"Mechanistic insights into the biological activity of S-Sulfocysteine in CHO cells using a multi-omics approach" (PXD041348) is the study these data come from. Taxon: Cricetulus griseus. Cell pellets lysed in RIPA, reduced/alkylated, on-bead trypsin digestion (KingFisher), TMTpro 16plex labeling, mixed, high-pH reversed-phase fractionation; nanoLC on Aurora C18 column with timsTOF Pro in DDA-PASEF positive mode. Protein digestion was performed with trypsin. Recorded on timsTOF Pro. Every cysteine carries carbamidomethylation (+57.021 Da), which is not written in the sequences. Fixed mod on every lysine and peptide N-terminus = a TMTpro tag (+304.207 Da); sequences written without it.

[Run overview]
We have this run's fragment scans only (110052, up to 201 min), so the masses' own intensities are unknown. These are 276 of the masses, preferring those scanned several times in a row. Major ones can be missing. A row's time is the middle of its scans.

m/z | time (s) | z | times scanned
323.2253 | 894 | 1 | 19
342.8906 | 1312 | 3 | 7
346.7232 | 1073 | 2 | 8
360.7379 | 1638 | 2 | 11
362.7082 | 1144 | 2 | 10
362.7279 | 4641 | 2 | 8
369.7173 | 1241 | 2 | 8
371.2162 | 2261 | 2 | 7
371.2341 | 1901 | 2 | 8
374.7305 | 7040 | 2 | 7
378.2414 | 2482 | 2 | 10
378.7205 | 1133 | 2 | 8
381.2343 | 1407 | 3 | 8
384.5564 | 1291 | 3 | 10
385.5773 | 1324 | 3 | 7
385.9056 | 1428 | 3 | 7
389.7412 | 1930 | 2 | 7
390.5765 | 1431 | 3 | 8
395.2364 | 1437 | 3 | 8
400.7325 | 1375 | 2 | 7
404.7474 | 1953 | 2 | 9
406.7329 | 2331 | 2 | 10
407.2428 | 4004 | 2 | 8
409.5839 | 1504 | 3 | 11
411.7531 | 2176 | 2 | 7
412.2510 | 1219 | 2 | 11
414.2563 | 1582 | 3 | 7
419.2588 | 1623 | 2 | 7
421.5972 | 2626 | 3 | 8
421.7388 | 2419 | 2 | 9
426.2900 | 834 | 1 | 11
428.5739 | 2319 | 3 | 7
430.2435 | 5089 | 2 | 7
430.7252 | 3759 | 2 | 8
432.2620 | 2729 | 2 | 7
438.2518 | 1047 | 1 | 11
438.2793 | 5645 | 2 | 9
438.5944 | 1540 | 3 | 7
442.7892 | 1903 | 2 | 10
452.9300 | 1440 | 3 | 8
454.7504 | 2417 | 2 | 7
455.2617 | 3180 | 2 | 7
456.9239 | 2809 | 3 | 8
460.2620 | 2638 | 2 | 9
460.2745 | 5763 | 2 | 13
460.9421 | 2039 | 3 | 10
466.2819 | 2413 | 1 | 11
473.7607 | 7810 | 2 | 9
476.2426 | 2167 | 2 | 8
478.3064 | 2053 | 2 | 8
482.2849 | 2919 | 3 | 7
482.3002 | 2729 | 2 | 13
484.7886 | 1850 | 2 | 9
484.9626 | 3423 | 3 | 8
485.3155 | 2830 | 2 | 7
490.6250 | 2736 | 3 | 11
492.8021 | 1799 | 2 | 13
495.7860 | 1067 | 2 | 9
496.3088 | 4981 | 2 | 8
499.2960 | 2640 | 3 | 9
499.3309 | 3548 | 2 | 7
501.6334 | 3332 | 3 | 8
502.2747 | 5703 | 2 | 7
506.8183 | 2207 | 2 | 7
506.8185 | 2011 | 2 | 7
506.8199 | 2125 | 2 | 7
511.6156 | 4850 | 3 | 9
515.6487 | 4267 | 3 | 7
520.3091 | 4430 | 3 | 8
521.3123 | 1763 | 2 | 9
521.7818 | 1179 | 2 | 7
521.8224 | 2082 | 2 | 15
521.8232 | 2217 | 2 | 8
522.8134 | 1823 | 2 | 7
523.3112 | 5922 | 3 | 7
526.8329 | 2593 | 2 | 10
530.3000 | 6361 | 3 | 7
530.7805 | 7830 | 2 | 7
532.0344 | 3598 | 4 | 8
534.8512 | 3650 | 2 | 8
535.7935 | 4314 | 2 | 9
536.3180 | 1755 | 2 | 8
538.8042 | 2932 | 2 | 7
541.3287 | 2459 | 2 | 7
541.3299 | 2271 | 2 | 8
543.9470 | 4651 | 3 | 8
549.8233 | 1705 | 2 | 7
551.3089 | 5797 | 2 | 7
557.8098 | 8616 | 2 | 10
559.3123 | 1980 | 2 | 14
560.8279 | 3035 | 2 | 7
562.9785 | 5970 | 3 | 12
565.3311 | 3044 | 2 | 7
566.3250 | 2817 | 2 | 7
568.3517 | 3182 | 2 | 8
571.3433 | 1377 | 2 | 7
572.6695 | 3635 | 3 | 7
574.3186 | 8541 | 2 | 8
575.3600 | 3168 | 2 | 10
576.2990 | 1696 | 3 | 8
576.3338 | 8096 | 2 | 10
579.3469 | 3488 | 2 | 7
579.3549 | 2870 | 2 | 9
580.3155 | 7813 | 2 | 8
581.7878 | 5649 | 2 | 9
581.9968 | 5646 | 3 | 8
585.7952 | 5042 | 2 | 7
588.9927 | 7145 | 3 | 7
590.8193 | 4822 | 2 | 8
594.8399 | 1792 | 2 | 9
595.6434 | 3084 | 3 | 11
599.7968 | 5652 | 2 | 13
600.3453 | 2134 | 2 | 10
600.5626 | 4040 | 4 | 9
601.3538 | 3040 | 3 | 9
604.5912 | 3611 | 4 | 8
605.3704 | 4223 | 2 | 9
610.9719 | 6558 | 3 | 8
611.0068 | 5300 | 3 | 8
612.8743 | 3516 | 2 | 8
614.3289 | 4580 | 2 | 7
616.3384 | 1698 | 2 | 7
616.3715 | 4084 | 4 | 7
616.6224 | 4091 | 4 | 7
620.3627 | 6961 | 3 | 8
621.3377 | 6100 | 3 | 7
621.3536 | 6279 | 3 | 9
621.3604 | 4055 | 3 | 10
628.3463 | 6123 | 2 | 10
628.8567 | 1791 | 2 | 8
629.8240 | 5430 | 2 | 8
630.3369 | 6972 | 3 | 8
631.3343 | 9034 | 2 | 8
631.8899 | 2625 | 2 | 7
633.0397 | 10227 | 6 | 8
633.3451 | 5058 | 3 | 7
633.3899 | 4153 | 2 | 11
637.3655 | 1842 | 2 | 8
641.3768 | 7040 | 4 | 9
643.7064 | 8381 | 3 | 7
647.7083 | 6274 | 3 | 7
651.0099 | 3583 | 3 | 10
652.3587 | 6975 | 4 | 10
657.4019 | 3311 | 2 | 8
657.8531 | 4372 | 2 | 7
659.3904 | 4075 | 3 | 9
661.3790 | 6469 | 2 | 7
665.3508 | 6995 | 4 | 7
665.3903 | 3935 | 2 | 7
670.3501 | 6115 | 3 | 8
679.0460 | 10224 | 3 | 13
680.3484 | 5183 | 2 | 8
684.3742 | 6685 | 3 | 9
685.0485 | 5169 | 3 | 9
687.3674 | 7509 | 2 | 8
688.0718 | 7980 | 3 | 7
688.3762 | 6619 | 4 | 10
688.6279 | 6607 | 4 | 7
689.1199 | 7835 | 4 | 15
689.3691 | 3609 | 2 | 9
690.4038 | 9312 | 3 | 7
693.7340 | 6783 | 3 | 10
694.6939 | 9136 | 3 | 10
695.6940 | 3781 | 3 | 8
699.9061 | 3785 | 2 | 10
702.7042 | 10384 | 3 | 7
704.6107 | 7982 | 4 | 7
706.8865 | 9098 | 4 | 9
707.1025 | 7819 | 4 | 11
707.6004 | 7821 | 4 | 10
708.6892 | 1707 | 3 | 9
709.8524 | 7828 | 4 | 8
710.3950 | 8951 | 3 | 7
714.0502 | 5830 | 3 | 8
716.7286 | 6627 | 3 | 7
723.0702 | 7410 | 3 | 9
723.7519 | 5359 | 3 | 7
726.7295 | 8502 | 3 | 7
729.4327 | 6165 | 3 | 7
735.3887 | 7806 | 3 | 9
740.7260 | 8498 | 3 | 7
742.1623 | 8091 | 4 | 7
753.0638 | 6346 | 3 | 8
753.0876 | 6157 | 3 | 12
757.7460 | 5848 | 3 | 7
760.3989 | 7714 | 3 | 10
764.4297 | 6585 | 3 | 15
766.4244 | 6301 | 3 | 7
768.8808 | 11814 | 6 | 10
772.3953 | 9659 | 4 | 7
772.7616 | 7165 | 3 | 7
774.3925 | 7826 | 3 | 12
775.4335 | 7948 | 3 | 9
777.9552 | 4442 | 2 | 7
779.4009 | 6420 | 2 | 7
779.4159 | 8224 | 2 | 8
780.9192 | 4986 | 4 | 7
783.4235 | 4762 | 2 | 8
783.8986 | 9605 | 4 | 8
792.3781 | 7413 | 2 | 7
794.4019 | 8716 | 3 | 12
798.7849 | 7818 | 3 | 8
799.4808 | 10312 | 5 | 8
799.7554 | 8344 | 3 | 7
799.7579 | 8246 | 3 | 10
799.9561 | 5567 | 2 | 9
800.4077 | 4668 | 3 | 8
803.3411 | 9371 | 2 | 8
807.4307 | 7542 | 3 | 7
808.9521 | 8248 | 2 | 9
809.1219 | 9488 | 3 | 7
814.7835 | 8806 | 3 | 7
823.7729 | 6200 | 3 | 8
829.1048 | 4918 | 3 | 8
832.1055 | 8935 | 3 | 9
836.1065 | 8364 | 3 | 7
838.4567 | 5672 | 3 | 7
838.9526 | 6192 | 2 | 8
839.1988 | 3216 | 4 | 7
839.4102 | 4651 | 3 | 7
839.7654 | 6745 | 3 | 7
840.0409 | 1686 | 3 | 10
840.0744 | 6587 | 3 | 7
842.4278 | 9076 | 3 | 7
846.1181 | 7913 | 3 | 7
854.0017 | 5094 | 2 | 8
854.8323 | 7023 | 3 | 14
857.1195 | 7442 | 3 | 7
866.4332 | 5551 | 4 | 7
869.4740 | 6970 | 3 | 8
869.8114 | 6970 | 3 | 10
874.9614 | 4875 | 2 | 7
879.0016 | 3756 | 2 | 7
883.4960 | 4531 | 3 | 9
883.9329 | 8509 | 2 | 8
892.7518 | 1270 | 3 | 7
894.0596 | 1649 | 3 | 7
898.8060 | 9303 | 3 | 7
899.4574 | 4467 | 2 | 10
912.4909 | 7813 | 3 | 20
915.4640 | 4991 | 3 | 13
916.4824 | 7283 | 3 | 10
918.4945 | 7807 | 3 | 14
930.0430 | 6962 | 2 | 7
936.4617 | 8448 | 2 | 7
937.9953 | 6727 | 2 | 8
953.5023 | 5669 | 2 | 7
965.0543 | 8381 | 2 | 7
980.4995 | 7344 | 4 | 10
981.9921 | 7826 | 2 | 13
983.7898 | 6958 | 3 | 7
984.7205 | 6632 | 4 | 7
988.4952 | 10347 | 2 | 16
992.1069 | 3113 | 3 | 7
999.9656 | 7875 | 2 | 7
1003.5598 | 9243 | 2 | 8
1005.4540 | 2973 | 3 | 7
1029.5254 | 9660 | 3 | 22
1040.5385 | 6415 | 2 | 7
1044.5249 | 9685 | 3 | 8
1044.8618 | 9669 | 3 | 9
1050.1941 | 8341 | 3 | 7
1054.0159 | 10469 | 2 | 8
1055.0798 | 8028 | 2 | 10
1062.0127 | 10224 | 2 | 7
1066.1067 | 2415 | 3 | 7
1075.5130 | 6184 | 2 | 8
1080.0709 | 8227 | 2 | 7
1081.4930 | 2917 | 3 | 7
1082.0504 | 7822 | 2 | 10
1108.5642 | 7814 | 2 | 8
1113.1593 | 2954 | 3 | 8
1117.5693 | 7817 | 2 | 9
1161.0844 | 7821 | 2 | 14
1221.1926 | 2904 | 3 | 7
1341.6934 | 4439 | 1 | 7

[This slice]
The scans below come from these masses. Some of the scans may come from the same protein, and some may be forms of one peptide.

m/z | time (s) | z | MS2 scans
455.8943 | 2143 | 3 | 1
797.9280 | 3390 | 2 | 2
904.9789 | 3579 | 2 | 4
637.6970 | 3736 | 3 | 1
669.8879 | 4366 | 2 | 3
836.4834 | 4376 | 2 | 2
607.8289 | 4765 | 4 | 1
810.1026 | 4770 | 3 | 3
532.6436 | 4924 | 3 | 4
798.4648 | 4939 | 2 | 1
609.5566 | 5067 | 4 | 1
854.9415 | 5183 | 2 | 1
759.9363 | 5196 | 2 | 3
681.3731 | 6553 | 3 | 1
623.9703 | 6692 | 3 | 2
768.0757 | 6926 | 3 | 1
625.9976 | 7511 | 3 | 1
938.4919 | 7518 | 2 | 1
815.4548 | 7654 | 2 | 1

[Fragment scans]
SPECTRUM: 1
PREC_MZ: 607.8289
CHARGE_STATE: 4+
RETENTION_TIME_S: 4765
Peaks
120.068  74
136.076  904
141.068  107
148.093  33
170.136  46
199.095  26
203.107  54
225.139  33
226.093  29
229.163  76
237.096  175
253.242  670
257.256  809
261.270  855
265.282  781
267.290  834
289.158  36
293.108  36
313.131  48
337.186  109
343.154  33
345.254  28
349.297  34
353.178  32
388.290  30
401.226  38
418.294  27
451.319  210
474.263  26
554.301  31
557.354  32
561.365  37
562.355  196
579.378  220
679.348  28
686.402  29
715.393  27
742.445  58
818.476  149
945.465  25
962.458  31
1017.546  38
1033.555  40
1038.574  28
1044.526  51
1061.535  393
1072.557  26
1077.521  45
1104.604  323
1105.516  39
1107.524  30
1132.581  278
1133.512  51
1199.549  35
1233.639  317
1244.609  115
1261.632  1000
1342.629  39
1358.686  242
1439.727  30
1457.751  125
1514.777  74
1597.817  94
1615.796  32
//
Assignments: 1261.632 (b8), 136.076 (imm Y), 1061.535 (b6), 1233.639 (a8), 1132.581 (b7), 1358.686 (b9), 579.378 (y2), 451.319 (y1), 562.355 (y2-NH3), 818.476 (b4), 1457.751 (b10), 1244.609 (b8-NH3), 1597.817 (b12-H2O), 1514.777 (b11), 742.445 (y3), 1044.526 (b6-NH3), 1033.555 (a6), 401.226 (b4-NH3^2), 561.365 (y2-H2O), 1615.796 (b12), 1439.727 (b10-H2O), 686.402 (b3-NH3), 418.294 (b1), 474.263 (b5^2)
Sequences that fit:
1) LREDENAEPVGTAYQK (confidence 99%)

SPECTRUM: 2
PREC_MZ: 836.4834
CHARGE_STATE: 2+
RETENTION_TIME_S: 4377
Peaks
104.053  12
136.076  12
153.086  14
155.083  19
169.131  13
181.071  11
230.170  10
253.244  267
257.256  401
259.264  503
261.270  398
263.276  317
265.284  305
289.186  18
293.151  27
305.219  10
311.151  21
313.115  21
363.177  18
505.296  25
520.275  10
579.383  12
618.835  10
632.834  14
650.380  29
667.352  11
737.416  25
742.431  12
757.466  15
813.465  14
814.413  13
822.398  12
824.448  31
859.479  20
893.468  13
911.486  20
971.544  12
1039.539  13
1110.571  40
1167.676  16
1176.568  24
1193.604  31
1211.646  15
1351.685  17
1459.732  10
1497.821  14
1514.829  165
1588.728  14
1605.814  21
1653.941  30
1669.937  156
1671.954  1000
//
Assignments: 1671.954 (prec), 505.296 (b2), 859.479 (b6), 1167.676 (y8), 813.465 (y4), 742.431 (y3), 971.544 (y6), 579.383 (y2), 136.076 (imm Y)
Sequences that fit:
1) AEPVGTAYQK (confidence 50%)

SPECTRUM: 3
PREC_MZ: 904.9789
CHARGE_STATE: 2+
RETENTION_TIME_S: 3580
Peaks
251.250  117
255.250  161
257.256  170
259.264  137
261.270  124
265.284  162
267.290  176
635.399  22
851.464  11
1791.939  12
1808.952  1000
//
Assignments: 1808.952 (prec), 635.399 (y3), 851.464 (y5)
Sequences that fit:
1) ASSYSASSEPSK (confidence 60%)

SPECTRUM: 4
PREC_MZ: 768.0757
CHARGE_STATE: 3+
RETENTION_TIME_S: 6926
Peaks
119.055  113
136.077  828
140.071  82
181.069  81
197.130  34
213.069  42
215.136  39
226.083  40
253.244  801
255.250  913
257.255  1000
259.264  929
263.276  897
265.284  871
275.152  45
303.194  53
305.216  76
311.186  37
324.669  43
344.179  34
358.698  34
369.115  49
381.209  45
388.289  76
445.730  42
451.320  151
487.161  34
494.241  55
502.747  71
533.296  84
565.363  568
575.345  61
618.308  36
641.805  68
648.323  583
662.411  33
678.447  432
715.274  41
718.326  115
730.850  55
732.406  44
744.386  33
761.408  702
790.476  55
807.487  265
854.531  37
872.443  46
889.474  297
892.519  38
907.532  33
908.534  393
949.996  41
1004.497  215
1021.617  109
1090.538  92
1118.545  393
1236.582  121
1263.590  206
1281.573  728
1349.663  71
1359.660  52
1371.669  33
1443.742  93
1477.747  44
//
Assignments: 136.077 (imm Y), 761.408 (b4), 648.323 (b3), 565.363 (y2), 678.447 (y3), 1118.545 (b7), 908.534 (y5), 889.474 (b5), 807.487 (y4), 1004.497 (b6), 1263.590 (b8-H2O), 451.320 (y1), 1021.617 (y6), 1090.538 (a7), 533.296 (b2), 305.216 (tag ion), 872.443 (b5-NH3), 344.179 (int(LTE)), 744.386 (b4-NH3)
Sequences that fit:
1) NNDLQDNYLTELNK (confidence 99%)

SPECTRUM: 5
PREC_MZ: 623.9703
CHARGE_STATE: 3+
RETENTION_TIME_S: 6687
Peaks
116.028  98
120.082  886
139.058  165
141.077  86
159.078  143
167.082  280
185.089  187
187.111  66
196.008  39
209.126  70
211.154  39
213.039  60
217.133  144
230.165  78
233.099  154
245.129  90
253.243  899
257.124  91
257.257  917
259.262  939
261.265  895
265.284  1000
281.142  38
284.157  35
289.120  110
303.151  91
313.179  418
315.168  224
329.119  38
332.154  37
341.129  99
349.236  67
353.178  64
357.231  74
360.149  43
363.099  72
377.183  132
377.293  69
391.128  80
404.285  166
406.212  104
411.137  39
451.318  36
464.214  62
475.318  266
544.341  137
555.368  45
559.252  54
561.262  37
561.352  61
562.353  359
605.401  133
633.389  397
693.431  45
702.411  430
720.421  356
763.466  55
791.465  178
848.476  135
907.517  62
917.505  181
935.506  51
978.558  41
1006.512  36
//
Assignments: 120.082 (imm F), 702.411 (b5-H2O), 633.389 (b4), 562.353 (b3), 720.421 (b5), 475.318 (b2), 917.505 (b8-H2O), 791.465 (b6), 404.285 (b1), 544.341 (b3-H2O), 848.476 (b7), 377.183 (y3), 363.099 (int(SCD)), 464.214 (y4), 907.517 (a8), 763.466 (a6), 935.506 (b8), 360.149 (y3-NH3), 561.262 (y5)
Sequences that fit:
1) VASASAGSCDVPSPFN (confidence 99%)

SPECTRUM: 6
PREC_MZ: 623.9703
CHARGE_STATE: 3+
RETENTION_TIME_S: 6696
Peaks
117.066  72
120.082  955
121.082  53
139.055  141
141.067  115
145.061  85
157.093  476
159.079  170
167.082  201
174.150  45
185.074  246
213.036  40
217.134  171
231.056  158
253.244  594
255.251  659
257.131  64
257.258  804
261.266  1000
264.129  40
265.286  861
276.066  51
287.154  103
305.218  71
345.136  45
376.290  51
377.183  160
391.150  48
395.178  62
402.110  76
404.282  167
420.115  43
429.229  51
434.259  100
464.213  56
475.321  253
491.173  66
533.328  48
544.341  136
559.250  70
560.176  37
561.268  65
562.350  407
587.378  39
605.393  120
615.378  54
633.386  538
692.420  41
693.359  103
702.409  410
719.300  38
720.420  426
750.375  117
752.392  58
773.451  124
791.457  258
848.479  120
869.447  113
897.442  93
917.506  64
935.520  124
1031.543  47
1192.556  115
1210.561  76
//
Same precursor as scan 5 and at about the same time. Recurring here: scan 5's b4, b5, b6, b7, b8, y3, y4 and y5.
Assignments: 120.082 (imm F), 633.386 (b4), 720.420 (b5), 702.409 (b5-H2O), 562.350 (b3), 791.457 (b6), 475.321 (b2), 404.282 (b1), 377.183 (y3), 544.341 (b3-H2O), 935.520 (b8), 773.451 (b6-H2O), 605.393 (a4), 848.479 (b7), 1192.556 (b10-H2O), 1210.561 (b10), 561.268 (y5), 917.506 (b8-H2O), 464.213 (y4), 615.378 (b4-H2O), 376.290 (a1), 420.115 (int(GSCD)), 692.420 (a5)
Sequences that fit:
1) VASASAGSCDVPSPFN (confidence 99%)

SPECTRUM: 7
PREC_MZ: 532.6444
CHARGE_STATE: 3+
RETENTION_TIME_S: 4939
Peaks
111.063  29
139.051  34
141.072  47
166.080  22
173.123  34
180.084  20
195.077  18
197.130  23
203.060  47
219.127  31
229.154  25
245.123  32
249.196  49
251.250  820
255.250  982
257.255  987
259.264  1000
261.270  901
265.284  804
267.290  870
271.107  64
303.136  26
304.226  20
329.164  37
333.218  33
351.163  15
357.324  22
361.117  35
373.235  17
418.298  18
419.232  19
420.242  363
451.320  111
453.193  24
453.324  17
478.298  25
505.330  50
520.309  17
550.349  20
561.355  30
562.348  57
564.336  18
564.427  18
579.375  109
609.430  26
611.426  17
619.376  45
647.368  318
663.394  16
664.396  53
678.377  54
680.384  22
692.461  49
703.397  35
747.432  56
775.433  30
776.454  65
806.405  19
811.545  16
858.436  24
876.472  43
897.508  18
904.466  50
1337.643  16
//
Assignments: 420.242 (b1), 647.368 (b3), 451.320 (y1), 579.375 (y2), 562.348 (y2-NH3), 747.432 (a4), 505.330 (a2), 904.466 (b5), 692.461 (y3), 619.376 (a3), 876.472 (a5), 775.433 (b4)
Sequences that fit:
1) DLNQEIQK (confidence 90%)

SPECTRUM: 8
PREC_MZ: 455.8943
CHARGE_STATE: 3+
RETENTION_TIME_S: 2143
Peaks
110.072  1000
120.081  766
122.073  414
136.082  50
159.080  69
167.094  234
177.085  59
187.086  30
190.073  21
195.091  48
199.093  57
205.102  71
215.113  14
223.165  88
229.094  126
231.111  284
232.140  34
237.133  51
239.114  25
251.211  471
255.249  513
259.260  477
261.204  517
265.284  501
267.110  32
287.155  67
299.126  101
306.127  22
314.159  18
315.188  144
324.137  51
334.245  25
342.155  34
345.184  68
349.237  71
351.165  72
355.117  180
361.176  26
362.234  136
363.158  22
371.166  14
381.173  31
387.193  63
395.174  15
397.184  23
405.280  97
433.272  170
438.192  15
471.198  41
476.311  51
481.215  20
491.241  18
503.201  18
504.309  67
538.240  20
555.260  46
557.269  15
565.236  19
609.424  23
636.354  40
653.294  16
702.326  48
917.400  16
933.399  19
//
Assignments: 110.072 (imm H), 120.081 (imm F), 433.272 (b2), 362.234 (b1), 405.280 (a2), 504.309 (b3), 476.311 (a3), 702.326 (y6), 555.260 (y5), 471.198 (int(FGHE)), 342.155 (int(FGH)), 232.140 (y2), 361.176 (y3), 334.245 (a1), 481.215 (y4-NH3), 538.240 (y5-NH3), 933.399 (y8), 215.113 (y2-NH3)
Sequences that fit:
1) GAACFGHEGR (confidence 99%)

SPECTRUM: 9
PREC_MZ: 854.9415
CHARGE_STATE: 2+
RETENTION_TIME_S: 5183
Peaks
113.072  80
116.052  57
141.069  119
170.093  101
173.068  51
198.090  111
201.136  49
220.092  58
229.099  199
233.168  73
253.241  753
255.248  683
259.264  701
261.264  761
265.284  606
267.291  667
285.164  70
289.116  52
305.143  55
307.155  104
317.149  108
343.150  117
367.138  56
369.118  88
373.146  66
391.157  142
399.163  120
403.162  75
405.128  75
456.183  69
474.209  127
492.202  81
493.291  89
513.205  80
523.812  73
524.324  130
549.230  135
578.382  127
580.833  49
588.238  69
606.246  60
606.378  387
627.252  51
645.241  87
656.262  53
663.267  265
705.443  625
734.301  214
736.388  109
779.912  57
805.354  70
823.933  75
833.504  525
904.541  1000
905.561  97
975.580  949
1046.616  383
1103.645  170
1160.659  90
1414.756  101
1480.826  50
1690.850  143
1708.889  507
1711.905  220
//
Assignments: 904.541 (b6), 975.580 (b7), 705.443 (b4), 833.504 (b5), 606.378 (b3), 1046.616 (b8), 663.267 (y9), 734.301 (y10), 1103.645 (b9), 391.157 (y5), 549.230 (y7), 578.382 (a3), 1414.756 (b14-H2O), 1160.659 (b10), 493.291 (b2), 492.202 (y6), 588.238 (y8-H2O), 373.146 (y5-H2O), 606.246 (y8), 220.092 (y2)
Sequences that fit:
1) TSIVQAAAGGGTGGGSN (confidence 99%)

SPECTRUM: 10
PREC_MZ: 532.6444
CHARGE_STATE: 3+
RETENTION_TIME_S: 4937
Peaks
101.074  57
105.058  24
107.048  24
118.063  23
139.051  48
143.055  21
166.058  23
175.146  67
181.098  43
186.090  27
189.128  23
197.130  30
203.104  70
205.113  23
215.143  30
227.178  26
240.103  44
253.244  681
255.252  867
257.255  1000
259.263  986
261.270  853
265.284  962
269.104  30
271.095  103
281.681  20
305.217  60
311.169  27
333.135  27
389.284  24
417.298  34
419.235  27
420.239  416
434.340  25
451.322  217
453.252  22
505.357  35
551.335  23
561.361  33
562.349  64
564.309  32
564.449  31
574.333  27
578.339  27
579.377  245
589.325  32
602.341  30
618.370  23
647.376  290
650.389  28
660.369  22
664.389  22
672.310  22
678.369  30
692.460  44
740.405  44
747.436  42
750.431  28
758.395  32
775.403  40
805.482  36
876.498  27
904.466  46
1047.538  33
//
Same precursor as scan 7 and at about the same time. Shared peaks include scan 7's b1, b5, y1, y2 and y3.
Assignments: 420.239 (b1), 579.377 (y2), 451.322 (y1), 562.349 (y2-NH3), 904.466 (b5), 692.460 (y3), 758.395 (b4-NH3), 281.681 (y2-NH3^2)
Sequences that fit:
1) DLNQEIQK (confidence 99%)

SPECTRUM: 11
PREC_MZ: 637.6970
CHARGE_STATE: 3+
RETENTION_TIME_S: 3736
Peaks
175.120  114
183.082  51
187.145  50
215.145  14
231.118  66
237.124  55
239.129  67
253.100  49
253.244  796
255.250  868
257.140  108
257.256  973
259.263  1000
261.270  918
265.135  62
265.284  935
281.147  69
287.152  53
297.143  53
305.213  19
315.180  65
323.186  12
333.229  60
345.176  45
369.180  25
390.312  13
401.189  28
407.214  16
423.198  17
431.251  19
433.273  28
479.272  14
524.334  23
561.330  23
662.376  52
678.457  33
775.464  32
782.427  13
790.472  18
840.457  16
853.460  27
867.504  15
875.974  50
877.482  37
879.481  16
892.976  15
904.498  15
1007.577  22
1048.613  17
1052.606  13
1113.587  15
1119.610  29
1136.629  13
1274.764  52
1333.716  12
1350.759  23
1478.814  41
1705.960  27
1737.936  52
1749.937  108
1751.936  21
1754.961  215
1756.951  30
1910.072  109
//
Assignments: 175.120 (y1), 662.376 (b3), 1478.814 (y10), 678.457 (y3), 775.464 (b4), 1119.610 (y7-NH3), 433.273 (b1), 561.330 (b2), 1350.759 (y9), 1007.577 (y6), 305.213 (tag ion), 790.472 (y4-NH3), 904.498 (b5), 1136.629 (y7), 1333.716 (y9-NH3)
Sequences that fit:
1) QQTLEAEEAKR (confidence 90%)

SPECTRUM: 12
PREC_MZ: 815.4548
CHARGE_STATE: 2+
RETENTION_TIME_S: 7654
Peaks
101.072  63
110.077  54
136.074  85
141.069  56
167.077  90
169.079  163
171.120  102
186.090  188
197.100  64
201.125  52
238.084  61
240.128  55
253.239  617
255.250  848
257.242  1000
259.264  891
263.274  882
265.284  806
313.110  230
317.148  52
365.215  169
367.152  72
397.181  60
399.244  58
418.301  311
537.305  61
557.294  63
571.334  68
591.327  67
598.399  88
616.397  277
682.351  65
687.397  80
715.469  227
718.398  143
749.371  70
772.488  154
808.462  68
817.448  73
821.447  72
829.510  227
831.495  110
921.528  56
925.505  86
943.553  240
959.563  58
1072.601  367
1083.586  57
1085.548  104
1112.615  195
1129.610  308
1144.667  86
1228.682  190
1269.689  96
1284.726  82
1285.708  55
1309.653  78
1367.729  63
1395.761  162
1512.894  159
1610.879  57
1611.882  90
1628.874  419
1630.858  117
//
Assignments: 1072.601 (b8), 418.301 (b1), 1129.610 (b9), 616.397 (b3), 943.553 (b7), 829.510 (b6), 715.469 (b4), 1228.682 (b10), 1395.761 (b12-H2O), 772.488 (b5), 598.399 (b3-H2O), 101.072 (imm Q), 1285.708 (b11)
Sequences that fit:
1) LPTVGGNEGVGQVV (confidence 99%)

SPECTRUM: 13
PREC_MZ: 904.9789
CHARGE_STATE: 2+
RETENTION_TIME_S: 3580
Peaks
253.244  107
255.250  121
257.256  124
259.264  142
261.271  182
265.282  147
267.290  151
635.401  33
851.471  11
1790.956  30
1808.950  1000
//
Assignments: 1808.950 (prec), 635.401 (y3), 851.471 (y5)
Sequences that fit:
1) ASSYSASSEPSK (confidence 60%)

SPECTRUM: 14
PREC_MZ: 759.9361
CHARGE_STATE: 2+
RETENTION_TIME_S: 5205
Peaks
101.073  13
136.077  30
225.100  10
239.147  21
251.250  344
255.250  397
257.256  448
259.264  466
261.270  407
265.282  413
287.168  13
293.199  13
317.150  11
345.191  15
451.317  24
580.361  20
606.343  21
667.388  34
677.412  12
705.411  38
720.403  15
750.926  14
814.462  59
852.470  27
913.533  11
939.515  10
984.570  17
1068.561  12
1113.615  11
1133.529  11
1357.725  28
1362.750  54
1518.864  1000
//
Assignments: 1518.864 (prec), 814.462 (y4), 705.411 (b4), 667.388 (y3), 852.470 (b5), 451.317 (y1), 606.343 (b3), 580.361 (y2), 984.570 (y6), 750.926 (prec-H2O^2), 677.412 (a4), 1068.561 (b7), 1113.615 (y7), 913.533 (y5), 939.515 (b6)
Sequences that fit:
1) TEAVFSEK (confidence 90%)

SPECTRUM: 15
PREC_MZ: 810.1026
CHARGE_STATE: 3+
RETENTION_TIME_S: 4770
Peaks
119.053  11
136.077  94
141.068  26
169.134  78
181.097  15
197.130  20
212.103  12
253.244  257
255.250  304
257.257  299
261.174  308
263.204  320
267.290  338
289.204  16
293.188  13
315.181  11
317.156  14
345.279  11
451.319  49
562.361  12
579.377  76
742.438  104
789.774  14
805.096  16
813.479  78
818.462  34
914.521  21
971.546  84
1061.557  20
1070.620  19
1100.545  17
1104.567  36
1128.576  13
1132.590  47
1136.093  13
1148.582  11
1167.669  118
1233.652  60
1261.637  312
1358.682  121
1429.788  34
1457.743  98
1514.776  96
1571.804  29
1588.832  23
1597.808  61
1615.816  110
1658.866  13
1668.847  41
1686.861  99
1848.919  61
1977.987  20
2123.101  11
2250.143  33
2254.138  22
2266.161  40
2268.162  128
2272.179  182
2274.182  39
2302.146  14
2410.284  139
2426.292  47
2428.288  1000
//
The same neutral mass as scan 1, at another charge and at about the same time. Recurring here: scan 1's b8, b9, b10, b11, b12, y1, y2 and y3.
Assignments: 2428.288 (prec), 1261.637 (b8), 1358.682 (b9), 1167.669 (y8), 1615.816 (b12), 742.438 (y3), 1686.861 (b13), 1457.743 (b10), 1514.776 (b11), 136.077 (imm Y), 971.546 (y6), 813.479 (y4), 579.377 (y2), 1597.808 (b12-H2O), 451.319 (y1), 1132.590 (b7), 1668.847 (b13-H2O), 818.462 (b4), 914.521 (y5), 1061.557 (b6), 1977.987 (b15), 1070.620 (y7), 1658.866 (a13), 562.361 (y2-NH3)
Sequences that fit:
1) LREDENAEPVGTAYQK (confidence 99%)

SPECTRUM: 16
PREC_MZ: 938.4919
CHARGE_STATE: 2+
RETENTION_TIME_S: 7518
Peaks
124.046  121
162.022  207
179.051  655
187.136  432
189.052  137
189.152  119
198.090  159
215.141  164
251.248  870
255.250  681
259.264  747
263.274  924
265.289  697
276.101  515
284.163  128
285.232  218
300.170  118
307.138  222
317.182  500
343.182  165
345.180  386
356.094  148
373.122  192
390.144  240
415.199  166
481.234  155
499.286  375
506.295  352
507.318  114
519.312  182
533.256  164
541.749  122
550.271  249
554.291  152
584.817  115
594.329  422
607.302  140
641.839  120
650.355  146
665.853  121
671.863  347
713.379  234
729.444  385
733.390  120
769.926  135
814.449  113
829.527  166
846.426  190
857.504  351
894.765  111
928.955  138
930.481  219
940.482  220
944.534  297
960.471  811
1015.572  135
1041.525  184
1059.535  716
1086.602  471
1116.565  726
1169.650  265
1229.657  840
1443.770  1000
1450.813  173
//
Assignments: 179.051 (y1), 276.101 (y2), 1086.602 (b8), 729.444 (b4), 857.504 (b5), 944.534 (b6), 1169.650 (b9-H2O), 390.144 (y3), 373.122 (y3-NH3), 519.312 (b2), 1015.572 (b7)
Sequences that fit:
1) DVPLQSAATLSVNPC (confidence 99%)

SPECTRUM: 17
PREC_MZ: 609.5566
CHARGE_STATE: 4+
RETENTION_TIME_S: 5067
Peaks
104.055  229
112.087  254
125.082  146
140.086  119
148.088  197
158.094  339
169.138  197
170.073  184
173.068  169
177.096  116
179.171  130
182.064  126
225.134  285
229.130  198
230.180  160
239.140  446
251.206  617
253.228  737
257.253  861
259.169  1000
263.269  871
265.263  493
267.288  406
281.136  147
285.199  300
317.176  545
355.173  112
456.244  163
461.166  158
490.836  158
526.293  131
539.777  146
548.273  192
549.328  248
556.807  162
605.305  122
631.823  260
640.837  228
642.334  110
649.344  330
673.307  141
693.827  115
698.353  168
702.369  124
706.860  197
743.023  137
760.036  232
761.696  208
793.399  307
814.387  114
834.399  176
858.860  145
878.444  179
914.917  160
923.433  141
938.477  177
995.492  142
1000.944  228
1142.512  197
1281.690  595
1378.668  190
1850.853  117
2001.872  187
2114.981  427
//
Assignments: 158.094 (y1-NH3), 649.344 (y11^2), 793.399 (b4), 112.087 (imm R-NH3), 549.328 (b2), 104.055 (imm M), 1000.944 (y17-NH3^2), 640.837 (y11-NH3^2), 706.860 (y12^2), 548.273 (y5), 938.477 (y9-NH3), 698.353 (y12-NH3^2), 673.307 (y17^3), 605.305 (y6)
Sequences that fit:
1) LMEDTEDWRPRPGTGQSR (confidence 90%)

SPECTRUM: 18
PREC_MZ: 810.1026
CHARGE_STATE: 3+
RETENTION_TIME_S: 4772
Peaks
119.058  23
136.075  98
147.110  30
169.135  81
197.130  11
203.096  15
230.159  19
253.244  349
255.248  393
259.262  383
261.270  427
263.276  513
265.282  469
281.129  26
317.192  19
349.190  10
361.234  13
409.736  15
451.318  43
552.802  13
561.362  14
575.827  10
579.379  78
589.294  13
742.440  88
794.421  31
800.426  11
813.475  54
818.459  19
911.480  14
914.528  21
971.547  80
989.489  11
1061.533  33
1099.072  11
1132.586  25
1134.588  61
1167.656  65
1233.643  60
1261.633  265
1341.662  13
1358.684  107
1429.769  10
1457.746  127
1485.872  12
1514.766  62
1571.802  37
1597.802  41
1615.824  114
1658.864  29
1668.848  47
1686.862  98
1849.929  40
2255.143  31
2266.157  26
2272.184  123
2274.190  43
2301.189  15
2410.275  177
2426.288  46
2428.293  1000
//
Same precursor as scan 15 and at about the same time. Recurring here: scan 15's b13, y1, y2, y3, y4, y5, y6 and y8.
Assignments: 2428.293 (prec), 1261.633 (b8), 1457.746 (b10), 1615.824 (b12), 1358.684 (b9), 1686.862 (b13), 136.075 (imm Y), 742.440 (y3), 971.547 (y6), 579.379 (y2), 1167.656 (y8), 1514.766 (b11), 1233.643 (a8), 813.475 (y4), 1668.848 (b13-H2O), 451.318 (y1), 1597.802 (b12-H2O), 1849.929 (b14), 1658.864 (a13), 1132.586 (b7), 914.528 (y5), 818.459 (b4), 409.736 (b4^2), 561.362 (y2-H2O), 1341.662 (b9-NH3), 589.294 (int(PVGTAY)), 989.489 (b15^2), 575.827 (y8-NH3^2)
Sequences that fit:
1) LREDENAEPVGTAYQK (confidence 99%)

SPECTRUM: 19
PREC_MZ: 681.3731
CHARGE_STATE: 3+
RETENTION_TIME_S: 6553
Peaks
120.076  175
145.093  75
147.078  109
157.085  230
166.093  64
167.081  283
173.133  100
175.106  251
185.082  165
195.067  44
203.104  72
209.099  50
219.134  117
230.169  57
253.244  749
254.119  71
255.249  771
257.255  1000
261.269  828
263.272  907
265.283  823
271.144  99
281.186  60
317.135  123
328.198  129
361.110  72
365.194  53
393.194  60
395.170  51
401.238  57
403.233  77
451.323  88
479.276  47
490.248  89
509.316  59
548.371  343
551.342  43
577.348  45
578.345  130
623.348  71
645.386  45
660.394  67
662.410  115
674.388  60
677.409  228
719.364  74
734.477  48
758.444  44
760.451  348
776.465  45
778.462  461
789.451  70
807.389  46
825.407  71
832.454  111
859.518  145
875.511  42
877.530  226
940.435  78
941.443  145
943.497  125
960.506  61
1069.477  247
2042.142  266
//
Assignments: 548.371 (y2), 1069.477 (b8), 662.410 (y3), 451.323 (y1), 940.435 (b7), 825.407 (b6), 623.348 (b4), 807.389 (b6-H2O), 645.386 (y3-NH3)
Sequences that fit:
1) GFGGSDDELVVNPK (confidence 90%)

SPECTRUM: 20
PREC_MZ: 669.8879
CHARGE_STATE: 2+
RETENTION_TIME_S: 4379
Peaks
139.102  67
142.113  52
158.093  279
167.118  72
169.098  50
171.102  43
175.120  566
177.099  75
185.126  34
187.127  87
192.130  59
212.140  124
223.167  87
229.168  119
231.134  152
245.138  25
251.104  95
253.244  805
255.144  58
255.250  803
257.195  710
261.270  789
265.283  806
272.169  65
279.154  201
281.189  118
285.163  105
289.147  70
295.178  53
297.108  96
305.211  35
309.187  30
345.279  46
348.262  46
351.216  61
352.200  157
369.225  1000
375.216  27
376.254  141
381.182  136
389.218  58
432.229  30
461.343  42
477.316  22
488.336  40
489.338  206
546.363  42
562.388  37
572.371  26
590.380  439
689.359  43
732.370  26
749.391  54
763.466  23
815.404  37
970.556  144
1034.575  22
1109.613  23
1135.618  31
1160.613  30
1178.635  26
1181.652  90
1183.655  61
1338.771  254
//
Assignments: 369.225 (y3), 175.120 (y1), 590.380 (b3), 158.093 (y1-NH3), 1338.771 (prec), 489.338 (b2), 352.200 (y3-NH3), 970.556 (b7), 376.254 (b1), 272.169 (y2), 351.216 (y3-H2O), 255.144 (y2-NH3), 749.391 (y7), 348.262 (a1), 461.343 (a2), 562.388 (a3), 572.371 (b3-H2O), 732.370 (y7-NH3)
Sequences that fit:
1) ALTPPADPPR (confidence 99%)

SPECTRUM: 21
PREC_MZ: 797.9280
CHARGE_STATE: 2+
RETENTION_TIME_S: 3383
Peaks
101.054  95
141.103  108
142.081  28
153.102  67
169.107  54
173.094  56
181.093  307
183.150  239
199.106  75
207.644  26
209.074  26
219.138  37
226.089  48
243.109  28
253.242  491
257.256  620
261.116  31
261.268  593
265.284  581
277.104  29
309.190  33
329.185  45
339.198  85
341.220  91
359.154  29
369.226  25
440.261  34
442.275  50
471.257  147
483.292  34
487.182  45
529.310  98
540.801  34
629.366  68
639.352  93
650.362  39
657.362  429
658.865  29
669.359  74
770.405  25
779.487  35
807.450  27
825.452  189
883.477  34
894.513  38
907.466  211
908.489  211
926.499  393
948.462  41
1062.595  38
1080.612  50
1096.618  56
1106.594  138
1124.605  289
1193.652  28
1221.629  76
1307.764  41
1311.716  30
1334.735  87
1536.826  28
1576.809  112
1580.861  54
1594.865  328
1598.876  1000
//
Assignments: 657.362 (b3), 926.499 (b6), 1124.605 (b8), 908.489 (b6-H2O), 825.452 (b5), 471.257 (y4), 1106.594 (b8-H2O), 529.310 (b2), 639.352 (b3-H2O), 1334.735 (b10), 669.359 (y6), 629.366 (a3), 442.275 (b1), 261.116 (y2), 658.865 (b10-H2O^2), 243.109 (y2-H2O), 807.450 (b5-H2O), 770.405 (y7)
Sequences that fit:
1) HSQPATPTPLQN (confidence 99%)

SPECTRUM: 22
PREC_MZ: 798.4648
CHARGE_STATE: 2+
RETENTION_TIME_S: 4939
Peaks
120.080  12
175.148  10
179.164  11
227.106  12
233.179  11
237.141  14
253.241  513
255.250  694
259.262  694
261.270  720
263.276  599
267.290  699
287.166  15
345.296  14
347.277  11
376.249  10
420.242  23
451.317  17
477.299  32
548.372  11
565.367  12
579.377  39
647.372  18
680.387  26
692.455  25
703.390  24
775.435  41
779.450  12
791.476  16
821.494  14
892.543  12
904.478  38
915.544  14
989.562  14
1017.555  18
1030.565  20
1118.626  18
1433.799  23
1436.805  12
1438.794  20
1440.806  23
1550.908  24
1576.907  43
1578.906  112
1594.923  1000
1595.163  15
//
Same neutral mass as scan 7, in a different charge state and at about the same time. The peaks in common include that scan's b1, b3, b4, b5, y1, y2 and y3.
Assignments: 775.435 (b4), 579.377 (y2), 904.478 (b5), 692.455 (y3), 420.242 (b1), 1017.555 (b6), 647.372 (b3), 451.317 (y1), 821.494 (y4), 989.562 (a6)
Sequences that fit:
1) DLNQEIQK (confidence 90%)

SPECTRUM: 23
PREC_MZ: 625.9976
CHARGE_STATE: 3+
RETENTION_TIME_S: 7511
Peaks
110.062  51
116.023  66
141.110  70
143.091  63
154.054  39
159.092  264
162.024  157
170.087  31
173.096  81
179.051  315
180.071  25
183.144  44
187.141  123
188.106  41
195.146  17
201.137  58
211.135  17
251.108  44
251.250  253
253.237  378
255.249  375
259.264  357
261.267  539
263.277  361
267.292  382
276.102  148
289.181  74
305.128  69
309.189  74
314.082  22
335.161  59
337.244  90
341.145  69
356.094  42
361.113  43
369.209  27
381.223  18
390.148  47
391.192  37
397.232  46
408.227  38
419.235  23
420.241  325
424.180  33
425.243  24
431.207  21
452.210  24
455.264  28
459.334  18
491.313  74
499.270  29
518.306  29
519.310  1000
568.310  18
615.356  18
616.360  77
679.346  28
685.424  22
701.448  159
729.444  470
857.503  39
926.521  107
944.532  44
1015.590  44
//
Same neutral mass as scan 16, at another charge and at about the same time. The peaks in common include scan 16's b2, b4, b5, b6, b7, y1, y2 and y3.
Assignments: 519.310 (b2), 729.444 (b4), 420.241 (b1), 179.051 (y1), 701.448 (a4), 276.102 (y2), 926.521 (b6-H2O), 616.360 (b3), 491.313 (a2), 390.148 (y3), 944.532 (b6), 1015.590 (b7), 857.503 (b5), 568.310 (int(PLQSAA))
Sequences that fit:
1) DVPLQSAATLSVNPC (confidence 99%)

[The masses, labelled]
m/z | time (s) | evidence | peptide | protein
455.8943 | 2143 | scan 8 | GAACFGHEGR | Prkar2b
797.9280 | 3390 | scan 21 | HSQPATPTPLQN | Drebrin (A0A061IAS8)
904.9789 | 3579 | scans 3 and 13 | ASSYSASSEPSK (uncertain) | Mecr, if the peptide is right
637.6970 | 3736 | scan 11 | QQTLEAEEAKR | Drebrin (A0A061IAS8)
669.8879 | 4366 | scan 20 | ALTPPADPPR | Drebrin (A0A061IAS8)
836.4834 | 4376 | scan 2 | AEPVGTAYQK (only a guess) | Drebrin (A0A061IAS8), if the peptide is right
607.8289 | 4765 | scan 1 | LREDENAEPVGTAYQK | Drebrin (A0A061IAS8)
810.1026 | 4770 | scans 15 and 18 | LREDENAEPVGTAYQK | Drebrin (A0A061IAS8)
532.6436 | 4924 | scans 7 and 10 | DLNQEIQK | Luzp1
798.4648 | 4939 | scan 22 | DLNQEIQK | Luzp1
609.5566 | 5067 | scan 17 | LMEDTEDWRPRPGTGQSR | Drebrin (A0A061IAS8)
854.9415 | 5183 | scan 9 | TSIVQAAAGGGTGGGSN | Drebrin (A0A061IAS8)
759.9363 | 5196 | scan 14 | TEAVFSEK | Mecr
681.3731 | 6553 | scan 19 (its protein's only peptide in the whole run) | GFGGSDDELVVNPK | Depdc5 (rests on one peptide)
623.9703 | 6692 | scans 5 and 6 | VASASAGSCDVPSPFN | Drebrin (A0A061IAS8)
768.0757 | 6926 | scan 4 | NNDLQDNYLTELNK | Luzp1
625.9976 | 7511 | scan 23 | DVPLQSAATLSVNPC | Mecr
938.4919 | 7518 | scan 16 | DVPLQSAATLSVNPC | Mecr
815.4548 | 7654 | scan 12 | LPTVGGNEGVGQVV | Mecr

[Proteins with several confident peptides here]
- Scans 1, 5, 6, 9, 11, 15, 17, 18, 20 and 21: 7 peptides of Drebrin (H671_3g8828, A0A061IAS8). These scans cover residues 94-103, 164-181, 265-276, 278-294, 592-607, 681-691 and 742-757 of its 1102 residues. Scan 2 may belong here too.
- Scans 4, 7, 10 and 22: 2 peptides of Leucine zipper protein 1 (Luzp1, A0A3L7I8J7). These scans cover residues 291-298 and 320-333 of its 1069 residues.
- Scans 12, 14, 16 and 23: 3 peptides of Enoyl-[acyl-carrier-protein] reductase, mitochondrial (Mecr, G3H1X7). These scans cover residues 100-113, 140-147 and 155-169 of its 373 residues. Scans 3 and 13 may belong here too.